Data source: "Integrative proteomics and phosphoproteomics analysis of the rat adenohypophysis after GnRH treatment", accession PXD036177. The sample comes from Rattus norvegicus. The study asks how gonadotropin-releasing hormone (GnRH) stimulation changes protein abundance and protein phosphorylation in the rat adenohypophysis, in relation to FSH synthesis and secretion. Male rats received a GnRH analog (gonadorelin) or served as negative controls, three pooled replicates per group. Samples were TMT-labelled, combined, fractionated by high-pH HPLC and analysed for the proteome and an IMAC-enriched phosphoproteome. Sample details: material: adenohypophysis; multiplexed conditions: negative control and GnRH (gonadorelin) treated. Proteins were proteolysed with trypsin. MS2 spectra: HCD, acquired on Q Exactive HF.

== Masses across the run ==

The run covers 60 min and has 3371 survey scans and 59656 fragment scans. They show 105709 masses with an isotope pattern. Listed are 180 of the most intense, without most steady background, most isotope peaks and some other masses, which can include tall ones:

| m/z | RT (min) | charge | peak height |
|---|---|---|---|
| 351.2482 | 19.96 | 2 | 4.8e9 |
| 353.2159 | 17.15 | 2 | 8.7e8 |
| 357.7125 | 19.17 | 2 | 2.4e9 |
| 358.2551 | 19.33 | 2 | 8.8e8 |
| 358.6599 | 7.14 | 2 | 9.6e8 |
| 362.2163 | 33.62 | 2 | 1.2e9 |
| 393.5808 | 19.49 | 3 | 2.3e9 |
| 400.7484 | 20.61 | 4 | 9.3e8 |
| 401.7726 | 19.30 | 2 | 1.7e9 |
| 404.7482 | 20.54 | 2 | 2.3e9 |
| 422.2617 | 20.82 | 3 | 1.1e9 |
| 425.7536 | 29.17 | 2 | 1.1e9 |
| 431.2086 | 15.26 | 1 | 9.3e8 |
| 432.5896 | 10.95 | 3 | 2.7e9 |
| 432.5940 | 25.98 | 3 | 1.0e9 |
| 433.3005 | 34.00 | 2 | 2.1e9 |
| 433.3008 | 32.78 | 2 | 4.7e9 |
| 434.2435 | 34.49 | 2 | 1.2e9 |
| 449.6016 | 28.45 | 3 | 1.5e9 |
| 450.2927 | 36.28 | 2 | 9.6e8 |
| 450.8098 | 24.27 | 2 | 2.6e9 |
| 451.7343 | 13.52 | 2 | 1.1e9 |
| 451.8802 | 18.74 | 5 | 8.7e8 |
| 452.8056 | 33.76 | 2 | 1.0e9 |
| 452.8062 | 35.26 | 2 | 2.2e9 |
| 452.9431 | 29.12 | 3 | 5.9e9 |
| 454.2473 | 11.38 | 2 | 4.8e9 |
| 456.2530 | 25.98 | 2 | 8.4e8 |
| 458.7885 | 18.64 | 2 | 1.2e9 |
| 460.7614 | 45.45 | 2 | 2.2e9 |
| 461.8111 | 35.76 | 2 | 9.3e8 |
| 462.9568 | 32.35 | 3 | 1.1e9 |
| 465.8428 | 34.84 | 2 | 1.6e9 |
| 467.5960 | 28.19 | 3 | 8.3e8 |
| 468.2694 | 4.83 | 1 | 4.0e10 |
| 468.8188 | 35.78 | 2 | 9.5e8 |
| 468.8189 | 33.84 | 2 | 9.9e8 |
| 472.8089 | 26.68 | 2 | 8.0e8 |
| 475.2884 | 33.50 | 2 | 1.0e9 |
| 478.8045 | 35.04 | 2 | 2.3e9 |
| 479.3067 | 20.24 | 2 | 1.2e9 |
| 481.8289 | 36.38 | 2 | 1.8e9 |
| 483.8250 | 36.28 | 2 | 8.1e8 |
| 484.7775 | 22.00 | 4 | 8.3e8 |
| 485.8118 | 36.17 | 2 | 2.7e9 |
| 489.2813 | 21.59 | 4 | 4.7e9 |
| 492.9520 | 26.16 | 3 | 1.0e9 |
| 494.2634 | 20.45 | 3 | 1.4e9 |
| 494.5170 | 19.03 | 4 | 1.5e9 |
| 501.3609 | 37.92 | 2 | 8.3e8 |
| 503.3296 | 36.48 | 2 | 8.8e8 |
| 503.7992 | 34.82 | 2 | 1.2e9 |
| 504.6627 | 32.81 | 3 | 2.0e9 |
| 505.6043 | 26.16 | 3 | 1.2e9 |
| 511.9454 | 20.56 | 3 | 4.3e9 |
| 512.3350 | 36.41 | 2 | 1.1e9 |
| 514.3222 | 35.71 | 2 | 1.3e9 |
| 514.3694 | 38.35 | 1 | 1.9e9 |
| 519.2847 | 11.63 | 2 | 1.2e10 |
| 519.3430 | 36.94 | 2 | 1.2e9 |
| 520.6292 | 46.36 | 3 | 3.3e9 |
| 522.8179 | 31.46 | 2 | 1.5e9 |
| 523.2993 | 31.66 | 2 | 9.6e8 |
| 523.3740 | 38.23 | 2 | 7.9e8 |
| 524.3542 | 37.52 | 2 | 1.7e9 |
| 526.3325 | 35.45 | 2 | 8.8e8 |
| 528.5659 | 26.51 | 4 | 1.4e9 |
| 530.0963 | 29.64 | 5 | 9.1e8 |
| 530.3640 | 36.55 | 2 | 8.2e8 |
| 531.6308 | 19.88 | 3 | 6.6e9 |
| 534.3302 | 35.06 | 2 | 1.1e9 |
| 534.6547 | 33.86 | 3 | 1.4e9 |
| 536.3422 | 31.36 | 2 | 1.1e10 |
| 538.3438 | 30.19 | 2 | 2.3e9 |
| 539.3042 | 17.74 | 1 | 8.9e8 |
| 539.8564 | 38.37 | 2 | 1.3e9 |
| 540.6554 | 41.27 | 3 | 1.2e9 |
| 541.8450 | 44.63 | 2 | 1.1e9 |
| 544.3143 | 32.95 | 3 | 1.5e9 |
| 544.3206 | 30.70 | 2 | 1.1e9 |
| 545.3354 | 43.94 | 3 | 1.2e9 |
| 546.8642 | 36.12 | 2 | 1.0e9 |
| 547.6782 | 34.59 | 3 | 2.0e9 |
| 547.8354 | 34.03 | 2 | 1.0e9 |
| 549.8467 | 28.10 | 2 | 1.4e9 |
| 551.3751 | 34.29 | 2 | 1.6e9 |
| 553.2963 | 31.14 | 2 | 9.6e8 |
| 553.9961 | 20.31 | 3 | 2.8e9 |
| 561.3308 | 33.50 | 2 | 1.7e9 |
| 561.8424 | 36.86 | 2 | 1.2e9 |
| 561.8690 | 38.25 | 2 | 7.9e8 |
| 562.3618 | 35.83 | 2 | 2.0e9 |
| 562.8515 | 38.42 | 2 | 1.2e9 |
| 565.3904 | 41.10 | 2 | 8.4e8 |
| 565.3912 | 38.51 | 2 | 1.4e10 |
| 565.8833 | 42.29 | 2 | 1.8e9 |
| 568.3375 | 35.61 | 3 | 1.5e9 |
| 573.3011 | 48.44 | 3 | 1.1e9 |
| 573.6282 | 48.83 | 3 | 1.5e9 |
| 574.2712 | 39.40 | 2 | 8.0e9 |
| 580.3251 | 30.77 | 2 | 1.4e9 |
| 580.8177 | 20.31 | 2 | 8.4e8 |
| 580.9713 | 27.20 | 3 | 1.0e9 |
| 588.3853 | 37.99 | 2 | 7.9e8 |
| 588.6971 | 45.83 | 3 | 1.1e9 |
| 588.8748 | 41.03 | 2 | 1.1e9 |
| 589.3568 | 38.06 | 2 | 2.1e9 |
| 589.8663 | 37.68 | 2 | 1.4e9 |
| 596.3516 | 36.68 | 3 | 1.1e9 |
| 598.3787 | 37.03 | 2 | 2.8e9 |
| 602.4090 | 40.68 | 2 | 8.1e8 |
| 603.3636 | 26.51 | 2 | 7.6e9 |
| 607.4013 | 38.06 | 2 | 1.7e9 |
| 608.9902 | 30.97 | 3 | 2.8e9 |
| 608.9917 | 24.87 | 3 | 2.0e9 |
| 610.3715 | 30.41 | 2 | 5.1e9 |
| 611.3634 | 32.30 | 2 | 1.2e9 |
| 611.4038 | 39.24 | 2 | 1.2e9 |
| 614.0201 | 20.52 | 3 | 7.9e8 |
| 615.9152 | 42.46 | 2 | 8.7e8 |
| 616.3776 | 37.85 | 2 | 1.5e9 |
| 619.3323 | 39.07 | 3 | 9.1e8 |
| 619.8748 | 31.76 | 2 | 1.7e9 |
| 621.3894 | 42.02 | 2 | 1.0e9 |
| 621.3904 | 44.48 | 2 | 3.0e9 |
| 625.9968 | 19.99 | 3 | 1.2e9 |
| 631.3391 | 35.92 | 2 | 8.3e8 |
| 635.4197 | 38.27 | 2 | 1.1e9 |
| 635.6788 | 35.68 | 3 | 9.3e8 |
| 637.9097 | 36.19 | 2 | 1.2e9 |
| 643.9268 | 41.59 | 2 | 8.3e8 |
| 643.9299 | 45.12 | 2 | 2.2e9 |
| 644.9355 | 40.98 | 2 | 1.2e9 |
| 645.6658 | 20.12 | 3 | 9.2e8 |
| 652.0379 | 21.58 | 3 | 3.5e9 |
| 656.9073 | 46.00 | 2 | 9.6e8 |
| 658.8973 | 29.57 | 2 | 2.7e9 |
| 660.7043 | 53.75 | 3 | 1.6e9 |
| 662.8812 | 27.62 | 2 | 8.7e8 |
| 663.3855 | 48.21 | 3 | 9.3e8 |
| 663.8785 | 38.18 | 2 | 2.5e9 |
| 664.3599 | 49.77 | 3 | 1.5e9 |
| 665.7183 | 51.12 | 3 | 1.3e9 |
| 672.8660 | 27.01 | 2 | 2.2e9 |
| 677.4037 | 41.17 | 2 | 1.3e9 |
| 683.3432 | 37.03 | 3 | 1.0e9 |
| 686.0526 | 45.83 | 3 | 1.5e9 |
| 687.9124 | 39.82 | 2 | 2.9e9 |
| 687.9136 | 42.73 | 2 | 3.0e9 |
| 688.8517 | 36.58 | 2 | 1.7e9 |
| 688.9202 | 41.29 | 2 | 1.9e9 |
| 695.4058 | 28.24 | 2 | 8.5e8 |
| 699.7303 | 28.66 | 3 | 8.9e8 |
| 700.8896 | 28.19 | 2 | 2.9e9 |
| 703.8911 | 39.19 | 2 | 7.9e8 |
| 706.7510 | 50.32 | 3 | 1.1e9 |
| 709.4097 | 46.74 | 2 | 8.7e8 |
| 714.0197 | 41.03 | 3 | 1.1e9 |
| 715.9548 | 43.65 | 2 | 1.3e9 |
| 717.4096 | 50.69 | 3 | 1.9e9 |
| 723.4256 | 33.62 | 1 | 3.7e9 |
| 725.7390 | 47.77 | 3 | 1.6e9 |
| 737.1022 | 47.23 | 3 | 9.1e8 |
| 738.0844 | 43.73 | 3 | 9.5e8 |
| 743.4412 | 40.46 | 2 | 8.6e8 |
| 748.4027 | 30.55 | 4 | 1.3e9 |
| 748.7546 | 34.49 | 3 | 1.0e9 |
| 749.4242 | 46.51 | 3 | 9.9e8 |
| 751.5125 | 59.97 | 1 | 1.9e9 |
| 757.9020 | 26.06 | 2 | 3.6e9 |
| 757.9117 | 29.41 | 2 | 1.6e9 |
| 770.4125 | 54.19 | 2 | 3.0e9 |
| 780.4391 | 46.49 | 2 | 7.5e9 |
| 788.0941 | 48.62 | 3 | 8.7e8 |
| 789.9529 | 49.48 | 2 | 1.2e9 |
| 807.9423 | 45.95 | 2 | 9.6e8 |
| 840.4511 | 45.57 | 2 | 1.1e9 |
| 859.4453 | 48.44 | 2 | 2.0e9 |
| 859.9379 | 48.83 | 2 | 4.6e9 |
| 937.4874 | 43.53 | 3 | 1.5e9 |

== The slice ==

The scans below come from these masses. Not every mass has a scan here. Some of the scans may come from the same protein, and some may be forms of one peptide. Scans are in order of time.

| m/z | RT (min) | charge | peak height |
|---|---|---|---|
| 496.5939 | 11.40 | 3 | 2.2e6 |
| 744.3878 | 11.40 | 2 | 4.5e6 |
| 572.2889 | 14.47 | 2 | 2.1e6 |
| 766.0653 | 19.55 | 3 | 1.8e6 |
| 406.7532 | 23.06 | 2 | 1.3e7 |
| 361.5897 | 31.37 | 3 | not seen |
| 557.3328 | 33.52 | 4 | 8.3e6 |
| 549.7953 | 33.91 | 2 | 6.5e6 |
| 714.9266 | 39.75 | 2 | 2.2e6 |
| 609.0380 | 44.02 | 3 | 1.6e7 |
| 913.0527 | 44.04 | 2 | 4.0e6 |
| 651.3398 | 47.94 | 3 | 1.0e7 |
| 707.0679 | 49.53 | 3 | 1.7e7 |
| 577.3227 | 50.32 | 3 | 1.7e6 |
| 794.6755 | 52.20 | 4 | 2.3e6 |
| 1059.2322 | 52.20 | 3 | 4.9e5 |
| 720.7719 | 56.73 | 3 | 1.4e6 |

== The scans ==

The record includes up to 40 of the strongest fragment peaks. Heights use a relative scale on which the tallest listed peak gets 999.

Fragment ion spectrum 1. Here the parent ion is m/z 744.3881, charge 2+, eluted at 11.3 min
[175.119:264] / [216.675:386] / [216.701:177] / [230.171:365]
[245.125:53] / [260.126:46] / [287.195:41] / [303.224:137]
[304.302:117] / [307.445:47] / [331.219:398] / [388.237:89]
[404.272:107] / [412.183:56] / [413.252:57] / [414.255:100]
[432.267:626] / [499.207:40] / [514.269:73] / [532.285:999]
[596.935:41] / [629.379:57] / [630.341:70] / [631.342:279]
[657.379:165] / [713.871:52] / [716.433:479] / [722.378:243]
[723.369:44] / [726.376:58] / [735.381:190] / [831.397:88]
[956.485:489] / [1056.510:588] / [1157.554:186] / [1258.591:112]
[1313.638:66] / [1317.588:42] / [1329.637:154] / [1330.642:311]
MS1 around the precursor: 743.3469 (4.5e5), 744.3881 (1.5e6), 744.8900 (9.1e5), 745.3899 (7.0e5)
Putative IDs:
1) [+229.1629]-TTPQSPDAQASR | very likely, 90%
From: Diacylglycerol kinase (Dgkh, D3ZSZ6)
Ions assigned:
175.12	y1
230.17	intact tag
245.13	y2-NH3
303.22	a1
331.22	b1
404.27	a2
412.18	internal PDAQ
414.26	b2-H2O
432.27	b2
532.29	y5
657.38	b4
735.38	precursor-H2O++
831.40	y8
956.49	b7
1056.51	y10
1157.55	y11

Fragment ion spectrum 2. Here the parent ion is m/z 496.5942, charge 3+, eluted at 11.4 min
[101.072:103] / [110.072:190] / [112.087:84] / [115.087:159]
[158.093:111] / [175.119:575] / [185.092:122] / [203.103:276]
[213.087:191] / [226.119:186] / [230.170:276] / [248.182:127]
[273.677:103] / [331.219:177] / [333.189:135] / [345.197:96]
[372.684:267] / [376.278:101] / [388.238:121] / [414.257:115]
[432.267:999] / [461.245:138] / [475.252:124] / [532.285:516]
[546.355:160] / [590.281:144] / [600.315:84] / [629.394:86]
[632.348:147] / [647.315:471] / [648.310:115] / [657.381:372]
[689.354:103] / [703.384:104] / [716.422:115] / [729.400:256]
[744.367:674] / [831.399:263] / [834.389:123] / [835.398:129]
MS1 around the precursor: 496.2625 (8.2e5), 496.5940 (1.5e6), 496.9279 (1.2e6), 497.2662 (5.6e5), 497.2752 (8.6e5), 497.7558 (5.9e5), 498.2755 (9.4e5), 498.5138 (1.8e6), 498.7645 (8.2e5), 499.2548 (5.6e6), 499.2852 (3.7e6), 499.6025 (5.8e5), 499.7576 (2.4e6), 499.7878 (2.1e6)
Same neutral mass as scan 1, in a different charge state and at about the same time. Recurring here: that scan's b1, b2, b4, y1, y5 and y8.
Putative IDs:
1) [+229.1629]-TTPQSPDAQASR | near certain, 99%
From: Diacylglycerol kinase (Dgkh, D3ZSZ6)
Ions assigned:
101.07	Q immonium
112.09	R-NH3 immonium
158.09	y1-NH3
175.12	y1
185.09	internal SP
213.09	internal PD
226.12	internal PQ
230.17	intact tag
331.22	b1
333.19	y3
372.68	y7++
414.26	b2-H2O
432.27	b2
461.25	y4
532.29	y5
647.32	y6
657.38	b4
744.37	y7
831.40	y8

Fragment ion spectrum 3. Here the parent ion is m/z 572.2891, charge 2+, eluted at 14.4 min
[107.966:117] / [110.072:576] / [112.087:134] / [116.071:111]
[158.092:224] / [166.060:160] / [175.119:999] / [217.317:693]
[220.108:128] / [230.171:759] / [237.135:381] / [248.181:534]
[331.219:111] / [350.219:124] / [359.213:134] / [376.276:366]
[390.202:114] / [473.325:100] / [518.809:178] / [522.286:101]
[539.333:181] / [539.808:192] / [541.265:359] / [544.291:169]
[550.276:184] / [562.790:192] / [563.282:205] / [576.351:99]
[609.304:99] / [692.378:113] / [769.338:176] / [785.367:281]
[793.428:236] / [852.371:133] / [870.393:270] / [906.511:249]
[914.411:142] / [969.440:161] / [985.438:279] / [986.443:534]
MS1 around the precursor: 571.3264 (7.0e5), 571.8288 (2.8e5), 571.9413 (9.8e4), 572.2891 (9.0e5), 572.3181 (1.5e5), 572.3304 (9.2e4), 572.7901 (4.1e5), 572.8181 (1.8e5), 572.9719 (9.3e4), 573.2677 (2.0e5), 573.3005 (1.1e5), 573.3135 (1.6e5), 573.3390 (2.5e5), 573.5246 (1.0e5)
Putative IDs:
1) [+229.1629]-EYSC[+57.0215]TVR | near certain, 99%
From: FERM domain containing 5 (Frmd5, A0ABK0LPZ1)
Ions assigned:
112.09	R-NH3 immonium
158.09	y1-NH3
175.12	y1
230.17	intact tag
331.22	a1
359.21	b1
522.29	b2
563.28	precursor-H2O++
609.30	b3
769.34	b4
785.37	y6
852.37	b5-H2O
870.39	b5
969.44	b6

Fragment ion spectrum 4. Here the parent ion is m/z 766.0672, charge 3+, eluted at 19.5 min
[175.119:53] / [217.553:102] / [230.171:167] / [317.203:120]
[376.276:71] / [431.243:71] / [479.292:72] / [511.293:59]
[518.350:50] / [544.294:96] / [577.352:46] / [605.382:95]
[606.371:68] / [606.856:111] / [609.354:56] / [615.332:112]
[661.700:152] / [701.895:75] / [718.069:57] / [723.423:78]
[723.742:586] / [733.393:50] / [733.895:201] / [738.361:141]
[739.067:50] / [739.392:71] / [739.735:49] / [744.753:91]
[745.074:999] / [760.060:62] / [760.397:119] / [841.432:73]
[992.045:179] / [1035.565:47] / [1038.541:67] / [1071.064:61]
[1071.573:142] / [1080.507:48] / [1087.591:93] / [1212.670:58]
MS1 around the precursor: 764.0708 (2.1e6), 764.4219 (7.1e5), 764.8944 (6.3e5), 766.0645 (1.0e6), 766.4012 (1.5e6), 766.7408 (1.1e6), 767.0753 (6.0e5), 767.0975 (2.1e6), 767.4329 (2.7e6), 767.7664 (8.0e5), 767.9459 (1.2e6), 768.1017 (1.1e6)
Putative IDs:
1) [+229.1629]-SNPSPPSAAMGSSGPHSAAK[+229.1629] | very likely, 90%
From: Nucleoporin 214 (Nup214, D4ACK1)
Ions assigned:
230.17	intact tag
317.20	b1
376.28	y1
431.24	b2
518.35	y3
605.38	y4
615.33	b4
760.06	precursor-H2O+++
760.40	precursor-H2O+++ 13C
841.43	y16++
1038.54	b9

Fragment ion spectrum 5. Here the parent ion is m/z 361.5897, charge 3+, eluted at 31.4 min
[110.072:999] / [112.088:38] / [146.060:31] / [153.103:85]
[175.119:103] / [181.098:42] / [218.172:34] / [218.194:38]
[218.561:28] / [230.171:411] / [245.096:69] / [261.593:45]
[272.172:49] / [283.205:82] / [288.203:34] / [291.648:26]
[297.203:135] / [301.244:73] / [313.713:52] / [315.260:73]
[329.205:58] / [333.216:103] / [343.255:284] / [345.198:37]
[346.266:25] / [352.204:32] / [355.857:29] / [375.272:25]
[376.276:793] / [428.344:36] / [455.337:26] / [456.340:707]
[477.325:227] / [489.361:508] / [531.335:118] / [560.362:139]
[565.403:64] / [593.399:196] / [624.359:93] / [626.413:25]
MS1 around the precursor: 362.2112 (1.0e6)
Putative IDs: no confident match

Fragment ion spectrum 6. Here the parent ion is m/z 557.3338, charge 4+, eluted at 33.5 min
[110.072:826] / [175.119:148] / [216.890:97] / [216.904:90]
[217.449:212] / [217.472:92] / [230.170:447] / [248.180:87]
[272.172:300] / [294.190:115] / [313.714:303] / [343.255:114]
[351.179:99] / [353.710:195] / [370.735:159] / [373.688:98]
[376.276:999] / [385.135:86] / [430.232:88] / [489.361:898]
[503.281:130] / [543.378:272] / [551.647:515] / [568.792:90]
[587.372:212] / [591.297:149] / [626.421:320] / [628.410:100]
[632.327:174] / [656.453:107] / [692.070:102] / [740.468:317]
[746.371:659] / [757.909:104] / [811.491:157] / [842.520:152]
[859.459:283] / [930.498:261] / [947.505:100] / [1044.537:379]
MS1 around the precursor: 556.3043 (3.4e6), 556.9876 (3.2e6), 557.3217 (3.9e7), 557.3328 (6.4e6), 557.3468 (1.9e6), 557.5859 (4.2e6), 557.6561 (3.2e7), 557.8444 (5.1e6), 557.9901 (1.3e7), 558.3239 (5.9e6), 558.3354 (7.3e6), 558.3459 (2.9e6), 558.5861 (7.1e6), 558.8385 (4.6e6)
Putative IDs:
1) [+229.1629]-SLLIQNK[+229.1629]PGDDPNK[+229.1629] | very likely, 90%
From: Nucleoporin 214 (Nup214, D4ACK1)
Ions assigned:
230.17	intact tag
294.19	y3++
376.28	y1
587.37	y3
628.41	b7++
656.45	b4
Likely co-fragmented peptide: [+229.1629]-LC[+57.0215]ENIANHLK[+229.1629] (3+, m/z 557.32): y2 489.36, y3 626.42, b3 632.33, b4 746.37, b5 859.46, b6 930.50, b7 1044.54

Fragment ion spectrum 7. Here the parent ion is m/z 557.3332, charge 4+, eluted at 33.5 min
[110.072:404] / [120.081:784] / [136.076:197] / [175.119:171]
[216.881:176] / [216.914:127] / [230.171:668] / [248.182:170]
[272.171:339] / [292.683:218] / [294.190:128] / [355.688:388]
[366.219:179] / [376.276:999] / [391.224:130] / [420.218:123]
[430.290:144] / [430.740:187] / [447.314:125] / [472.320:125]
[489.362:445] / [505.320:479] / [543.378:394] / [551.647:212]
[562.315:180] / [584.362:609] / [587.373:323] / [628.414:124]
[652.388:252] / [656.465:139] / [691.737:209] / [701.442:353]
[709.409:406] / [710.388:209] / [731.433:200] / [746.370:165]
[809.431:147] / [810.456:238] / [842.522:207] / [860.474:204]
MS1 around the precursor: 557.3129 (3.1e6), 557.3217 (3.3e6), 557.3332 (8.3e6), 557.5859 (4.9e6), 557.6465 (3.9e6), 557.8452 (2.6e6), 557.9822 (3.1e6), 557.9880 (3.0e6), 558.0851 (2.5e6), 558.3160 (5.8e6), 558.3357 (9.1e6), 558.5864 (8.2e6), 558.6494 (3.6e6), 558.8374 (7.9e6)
The same precursor as scan 6 and at about the same time. Recurring here: that scan's b4, b7++, y1, y3 and y3++.
Putative IDs:
1) [+229.1629]-SLLIQNK[+229.1629]PGDDPNK[+229.1629] | very likely, 90%
From: Nucleoporin 214 (Nup214, D4ACK1)
Ions assigned:
230.17	intact tag
294.19	y3++
376.28	y1
430.29	b2
543.38	b3
587.37	y3
628.41	b7++
656.47	b4
860.47	b12-NH3++

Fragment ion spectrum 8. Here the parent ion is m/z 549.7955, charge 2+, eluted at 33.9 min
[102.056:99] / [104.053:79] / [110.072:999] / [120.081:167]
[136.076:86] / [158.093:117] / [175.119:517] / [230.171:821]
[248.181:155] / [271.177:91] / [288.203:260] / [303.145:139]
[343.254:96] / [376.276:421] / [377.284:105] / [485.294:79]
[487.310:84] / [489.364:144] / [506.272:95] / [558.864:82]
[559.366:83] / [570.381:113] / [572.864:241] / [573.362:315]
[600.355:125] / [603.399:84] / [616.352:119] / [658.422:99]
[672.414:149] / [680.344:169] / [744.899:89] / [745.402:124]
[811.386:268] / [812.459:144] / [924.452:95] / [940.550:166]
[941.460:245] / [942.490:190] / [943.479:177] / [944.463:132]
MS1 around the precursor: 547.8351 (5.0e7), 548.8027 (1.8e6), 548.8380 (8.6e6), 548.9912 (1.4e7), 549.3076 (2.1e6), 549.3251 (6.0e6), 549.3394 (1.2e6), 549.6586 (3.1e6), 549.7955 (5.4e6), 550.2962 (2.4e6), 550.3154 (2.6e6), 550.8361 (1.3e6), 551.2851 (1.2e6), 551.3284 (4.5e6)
Putative IDs:
1) [+229.1629]-FSESMLR | likely, 75%
From: RCG59919 (Cbx6, A6HSU4), if the peptide is right
Ions assigned:
102.06	E immonium
104.05	M immonium
120.08	F immonium
158.09	y1-NH3
175.12	y1
230.17	intact tag
271.18	y2-NH3
288.20	y2
506.27	y4
680.34	b4
811.39	b5

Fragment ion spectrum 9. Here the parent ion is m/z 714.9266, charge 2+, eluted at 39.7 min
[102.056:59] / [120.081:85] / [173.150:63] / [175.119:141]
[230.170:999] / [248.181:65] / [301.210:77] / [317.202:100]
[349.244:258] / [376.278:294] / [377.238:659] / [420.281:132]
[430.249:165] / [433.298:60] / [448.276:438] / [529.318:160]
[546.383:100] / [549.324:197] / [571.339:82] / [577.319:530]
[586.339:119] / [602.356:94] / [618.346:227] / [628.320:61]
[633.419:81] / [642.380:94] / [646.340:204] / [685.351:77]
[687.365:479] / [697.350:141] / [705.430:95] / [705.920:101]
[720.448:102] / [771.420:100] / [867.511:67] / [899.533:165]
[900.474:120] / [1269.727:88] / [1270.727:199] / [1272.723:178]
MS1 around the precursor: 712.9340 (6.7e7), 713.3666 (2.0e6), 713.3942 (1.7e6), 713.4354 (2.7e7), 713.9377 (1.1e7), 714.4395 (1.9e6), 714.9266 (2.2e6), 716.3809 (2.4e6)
Putative IDs:
1) [+229.1629]-AEVPLSVQSLR at M+1 | likely, 70%
From: BBSome complex member BBS1 (Bbs1, A6HZ05), if the peptide is right
Ions assigned:
102.06	E immonium
175.12	y1
230.17	intact tag
301.21	b1
430.25	b2
529.32	b3
602.36	y5
705.43	precursor-H2O++
705.92	precursor-NH3++
899.53	y8

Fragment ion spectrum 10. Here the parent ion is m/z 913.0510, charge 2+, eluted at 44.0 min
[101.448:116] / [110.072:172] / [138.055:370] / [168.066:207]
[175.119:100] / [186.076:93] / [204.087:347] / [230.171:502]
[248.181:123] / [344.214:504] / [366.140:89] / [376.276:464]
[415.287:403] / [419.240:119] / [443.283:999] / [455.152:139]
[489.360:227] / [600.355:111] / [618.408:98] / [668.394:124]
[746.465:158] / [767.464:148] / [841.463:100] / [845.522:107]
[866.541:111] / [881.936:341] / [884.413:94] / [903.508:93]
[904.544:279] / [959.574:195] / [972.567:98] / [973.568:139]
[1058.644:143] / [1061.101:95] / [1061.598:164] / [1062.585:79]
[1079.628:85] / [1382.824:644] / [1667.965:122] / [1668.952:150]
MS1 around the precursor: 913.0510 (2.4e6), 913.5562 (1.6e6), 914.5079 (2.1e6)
Putative IDs:
1) [+229.1629]-NVPQVVNVQELK[+229.1629] | near certain, 99%
From: Nucleoporin 214 (Nup214, D4ACK1)
Ions assigned:
230.17	intact tag
344.21	b1
376.28	y1
415.29	a2
443.28	b2
489.36	y2
618.41	y3
668.39	b4
746.47	y4
767.46	b5
866.54	b6
904.54	precursor-NH3++
959.57	y6
1058.64	y7
1382.82	y10

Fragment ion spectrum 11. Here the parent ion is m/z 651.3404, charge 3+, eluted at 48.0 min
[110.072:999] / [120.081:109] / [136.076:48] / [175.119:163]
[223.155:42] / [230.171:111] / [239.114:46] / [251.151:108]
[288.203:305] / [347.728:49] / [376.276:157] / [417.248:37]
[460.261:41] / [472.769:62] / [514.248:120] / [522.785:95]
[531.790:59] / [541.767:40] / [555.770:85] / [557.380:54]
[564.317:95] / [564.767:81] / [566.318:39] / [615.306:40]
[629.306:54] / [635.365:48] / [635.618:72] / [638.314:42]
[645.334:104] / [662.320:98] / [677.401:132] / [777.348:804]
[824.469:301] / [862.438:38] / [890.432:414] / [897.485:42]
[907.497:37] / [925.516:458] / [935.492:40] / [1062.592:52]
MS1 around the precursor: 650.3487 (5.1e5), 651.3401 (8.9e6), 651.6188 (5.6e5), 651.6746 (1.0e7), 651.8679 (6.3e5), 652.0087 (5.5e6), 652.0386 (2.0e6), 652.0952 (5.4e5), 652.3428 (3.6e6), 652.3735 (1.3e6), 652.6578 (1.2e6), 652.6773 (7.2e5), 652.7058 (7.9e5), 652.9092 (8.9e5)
Putative IDs:
1) [+229.1629]-TESDDLHTFLFEIR | near certain, 99%
From: Nucleoporin 214 (Nup214, D4ACK1)
Ions assigned:
110.07	H immonium
120.08	F immonium
175.12	y1
223.16	internal LH-CO
230.17	intact tag
239.11	internal HT
251.15	internal LH
288.20	y2
417.25	y3
460.26	b2
514.25	b7++
522.79	y8-H2O++
531.79	y8++
555.77	b8-H2O++
564.32	y4
564.77	b8++
629.31	b9-H2O++
638.31	b9++
645.33	precursor-H2O+++
662.32	b4
677.40	y5
777.35	b5
824.47	y6
862.44	a6
890.43	b6
907.50	y7-H2O
925.52	y7

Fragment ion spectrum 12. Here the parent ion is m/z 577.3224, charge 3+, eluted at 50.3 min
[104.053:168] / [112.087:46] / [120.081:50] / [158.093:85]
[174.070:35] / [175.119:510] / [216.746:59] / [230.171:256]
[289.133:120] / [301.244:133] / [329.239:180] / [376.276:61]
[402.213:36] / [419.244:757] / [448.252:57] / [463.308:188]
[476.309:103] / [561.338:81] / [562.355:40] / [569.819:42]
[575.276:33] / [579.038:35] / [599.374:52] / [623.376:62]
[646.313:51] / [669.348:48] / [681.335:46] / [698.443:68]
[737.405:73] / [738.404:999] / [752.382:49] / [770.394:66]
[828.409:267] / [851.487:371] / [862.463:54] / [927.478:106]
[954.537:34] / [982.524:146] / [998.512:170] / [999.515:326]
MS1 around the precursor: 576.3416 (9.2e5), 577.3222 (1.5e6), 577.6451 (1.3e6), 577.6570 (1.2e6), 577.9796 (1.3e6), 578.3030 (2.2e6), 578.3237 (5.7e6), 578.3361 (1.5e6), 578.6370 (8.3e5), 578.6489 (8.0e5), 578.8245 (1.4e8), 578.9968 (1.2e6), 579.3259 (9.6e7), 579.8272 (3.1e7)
Putative IDs:
1) [+229.1629]-GLQAVMAALAN[+0.9840]GEVR | toss-up, 45%
From: BBSome complex member BBS1 (Bbs1, A6HZ05), if the peptide is right
Ions assigned:
104.05	M immonium
112.09	R-NH3 immonium
158.09	y1-NH3
175.12	y1
230.17	intact tag
575.28	y5
599.37	b4
646.31	y6
698.44	b5
954.54	b8-NH3

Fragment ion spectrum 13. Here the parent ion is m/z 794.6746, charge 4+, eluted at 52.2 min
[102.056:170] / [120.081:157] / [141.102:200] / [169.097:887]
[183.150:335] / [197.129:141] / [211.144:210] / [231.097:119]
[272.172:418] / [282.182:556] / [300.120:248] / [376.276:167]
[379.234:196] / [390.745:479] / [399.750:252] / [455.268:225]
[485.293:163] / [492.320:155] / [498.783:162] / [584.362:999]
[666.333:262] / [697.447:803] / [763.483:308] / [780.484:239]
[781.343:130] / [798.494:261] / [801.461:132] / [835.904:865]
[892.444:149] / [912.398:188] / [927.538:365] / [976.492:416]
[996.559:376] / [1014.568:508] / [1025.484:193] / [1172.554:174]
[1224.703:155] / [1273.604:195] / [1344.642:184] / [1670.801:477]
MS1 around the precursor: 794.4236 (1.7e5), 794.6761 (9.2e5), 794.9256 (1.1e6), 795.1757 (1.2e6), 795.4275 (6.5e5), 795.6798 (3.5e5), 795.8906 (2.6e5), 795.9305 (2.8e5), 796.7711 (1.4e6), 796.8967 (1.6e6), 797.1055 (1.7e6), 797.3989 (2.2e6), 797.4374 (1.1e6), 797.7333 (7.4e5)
Putative IDs:
1) [+229.1629]-GPTVLTESPLPALPASAATFLMDQHEPR | near certain, 99%
From: BBSome complex member BBS1 (Bbs1, A6HZ05)
Ions assigned:
102.06	E immonium
120.08	F immonium
141.10	internal PA-CO
169.10	internal PA
183.15	internal PL-CO
211.14	internal PL
231.10	internal TE
272.17	y2
282.18	internal LPA
379.23	internal PLPA
485.29	b3
492.32	internal PLPAL
584.36	b4
666.33	y5
697.45	b5
780.48	b6-H2O
798.49	b6
835.90	y15++
892.44	y16++
912.40	y7
927.54	b7
976.49	y18++
996.56	b8-H2O
1014.57	b8
1025.48	y8
1172.55	y9
1224.70	b10
1273.60	y10
1344.64	y11
1670.80	y15

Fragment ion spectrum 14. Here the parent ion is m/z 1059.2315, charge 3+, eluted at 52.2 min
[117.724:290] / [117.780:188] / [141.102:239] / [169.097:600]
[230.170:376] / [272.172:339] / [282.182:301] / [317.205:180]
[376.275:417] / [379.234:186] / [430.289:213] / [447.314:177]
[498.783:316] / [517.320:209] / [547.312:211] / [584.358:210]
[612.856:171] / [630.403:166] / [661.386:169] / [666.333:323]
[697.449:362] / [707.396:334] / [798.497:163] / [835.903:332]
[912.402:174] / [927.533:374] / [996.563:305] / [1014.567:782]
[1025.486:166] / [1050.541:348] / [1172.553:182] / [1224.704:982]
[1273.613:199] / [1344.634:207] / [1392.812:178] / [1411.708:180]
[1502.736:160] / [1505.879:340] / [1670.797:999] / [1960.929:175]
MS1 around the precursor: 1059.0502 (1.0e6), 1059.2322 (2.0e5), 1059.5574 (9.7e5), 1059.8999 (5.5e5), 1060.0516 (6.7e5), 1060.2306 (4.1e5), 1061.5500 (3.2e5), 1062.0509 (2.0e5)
Same neutral mass as scan 13, at another charge and at about the same time. Recurring here: scan 13's y5, y7, y8, y9, y10, y11, y15 and y15++.
Putative IDs:
1) [+229.1629]-GPTVLTESPLPALPASAATFLMDQHEPR | near certain, 99%
From: BBSome complex member BBS1 (Bbs1, A6HZ05)
Ions assigned:
141.10	internal PA-CO
169.10	internal PA
230.17	intact tag
272.17	y2
282.18	internal LPA
379.23	internal PLPA
584.36	b4
666.33	y5
697.45	b5
798.50	b6
835.90	y15++
912.40	y7
927.53	b7
996.56	b8-H2O
1014.57	b8
1025.49	y8
1172.55	y9
1224.70	b10
1273.61	y10
1344.63	y11
1392.81	b12
1505.88	b13
1670.80	y15

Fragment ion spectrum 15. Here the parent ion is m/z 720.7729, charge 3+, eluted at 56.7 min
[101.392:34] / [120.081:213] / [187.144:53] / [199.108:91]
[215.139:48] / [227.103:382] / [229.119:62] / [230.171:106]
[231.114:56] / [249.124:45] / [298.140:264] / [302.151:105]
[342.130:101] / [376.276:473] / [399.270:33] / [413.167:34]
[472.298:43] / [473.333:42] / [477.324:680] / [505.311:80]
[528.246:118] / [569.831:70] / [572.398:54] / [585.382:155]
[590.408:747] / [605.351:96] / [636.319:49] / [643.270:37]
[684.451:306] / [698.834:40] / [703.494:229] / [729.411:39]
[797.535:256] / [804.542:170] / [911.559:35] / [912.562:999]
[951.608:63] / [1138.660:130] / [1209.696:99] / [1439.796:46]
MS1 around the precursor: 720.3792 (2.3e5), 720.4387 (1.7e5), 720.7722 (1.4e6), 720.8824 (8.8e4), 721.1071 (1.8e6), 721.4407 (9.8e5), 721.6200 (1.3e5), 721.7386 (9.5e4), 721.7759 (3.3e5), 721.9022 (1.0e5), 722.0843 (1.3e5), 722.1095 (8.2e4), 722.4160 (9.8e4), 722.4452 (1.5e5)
Putative IDs:
1) [+229.1629]-ELLVLDPEAFTILTK[+229.1629] | near certain, 99%
From: BBSome complex member BBS1 (Bbs1, A6HZ05)
Ions assigned:
120.08	F immonium
187.14	internal TI-CO
199.11	internal PE-CO
215.14	internal TI
227.10	internal PE
229.12	internal LD
230.17	intact tag
231.11	internal FT-H2O
249.12	internal FT
298.14	internal PEA
342.13	internal DPE
376.28	y1
413.17	internal DPEA
472.30	b2
477.32	y2
572.40	y3-H2O
585.38	b3
590.41	y3
684.45	b4
703.49	y4
797.54	b5
804.54	y5
912.56	b6
951.61	y6
1138.66	b8
1209.70	b9
1439.80	b11-H2O

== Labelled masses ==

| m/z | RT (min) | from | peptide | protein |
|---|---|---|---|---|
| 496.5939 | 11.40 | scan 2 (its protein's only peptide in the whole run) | [+229.1629]-TTPQSPDAQASR | Dgkh (rests on one peptide) |
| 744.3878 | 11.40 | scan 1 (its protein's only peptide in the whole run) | [+229.1629]-TTPQSPDAQASR | Dgkh (rests on one peptide) |
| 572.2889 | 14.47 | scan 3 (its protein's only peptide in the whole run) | [+229.1629]-EYSC[+57.0215]TVR | Frmd5 (rests on one peptide) |
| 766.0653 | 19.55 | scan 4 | [+229.1629]-SNPSPPSAAMGSSGPHSAAK[+229.1629] | Nup214 |
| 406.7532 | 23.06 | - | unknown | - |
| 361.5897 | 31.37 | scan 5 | unknown | - |
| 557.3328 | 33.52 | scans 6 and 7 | [+229.1629]-SLLIQNK[+229.1629]PGDDPNK[+229.1629] | Nup214 |
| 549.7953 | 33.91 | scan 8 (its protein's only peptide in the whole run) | [+229.1629]-FSESMLR (uncertain) | Cbx6, if the peptide is right (rests on one peptide) |
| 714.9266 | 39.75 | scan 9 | [+229.1629]-AEVPLSVQSLR at M+1 (uncertain) | Bbs1, if the peptide is right |
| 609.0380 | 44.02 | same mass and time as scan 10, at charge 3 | [+229.1629]-NVPQVVNVQELK[+229.1629] | Nup214 |
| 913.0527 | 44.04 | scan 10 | [+229.1629]-NVPQVVNVQELK[+229.1629] | Nup214 |
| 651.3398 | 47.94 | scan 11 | [+229.1629]-TESDDLHTFLFEIR | Nup214 |
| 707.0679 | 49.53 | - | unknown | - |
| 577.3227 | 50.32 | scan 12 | [+229.1629]-GLQAVMAALAN[+0.9840]GEVR (only a guess) | Bbs1, if the peptide is right |
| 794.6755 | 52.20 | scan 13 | [+229.1629]-GPTVLTESPLPALPASAATFLMDQHEPR | Bbs1 |
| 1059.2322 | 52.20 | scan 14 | [+229.1629]-GPTVLTESPLPALPASAATFLMDQHEPR | Bbs1 |
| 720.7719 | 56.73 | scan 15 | [+229.1629]-ELLVLDPEAFTILTK[+229.1629] | Bbs1 |

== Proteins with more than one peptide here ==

- Scans 4, 6, 7, 10 and 11: 4 peptides of Nucleoporin 214 (Nup214, D4ACK1). These scans cover residues 66-79, 738-751 and 1187-1218 of its 2143 residues.
- Scans 13, 14 and 15: 2 peptides of BBSome complex member BBS1 (Bbs1, A6HZ05). These scans cover residues 74-101 and 228-242 of its 594 residues. Scans 9 and 12 may belong here too.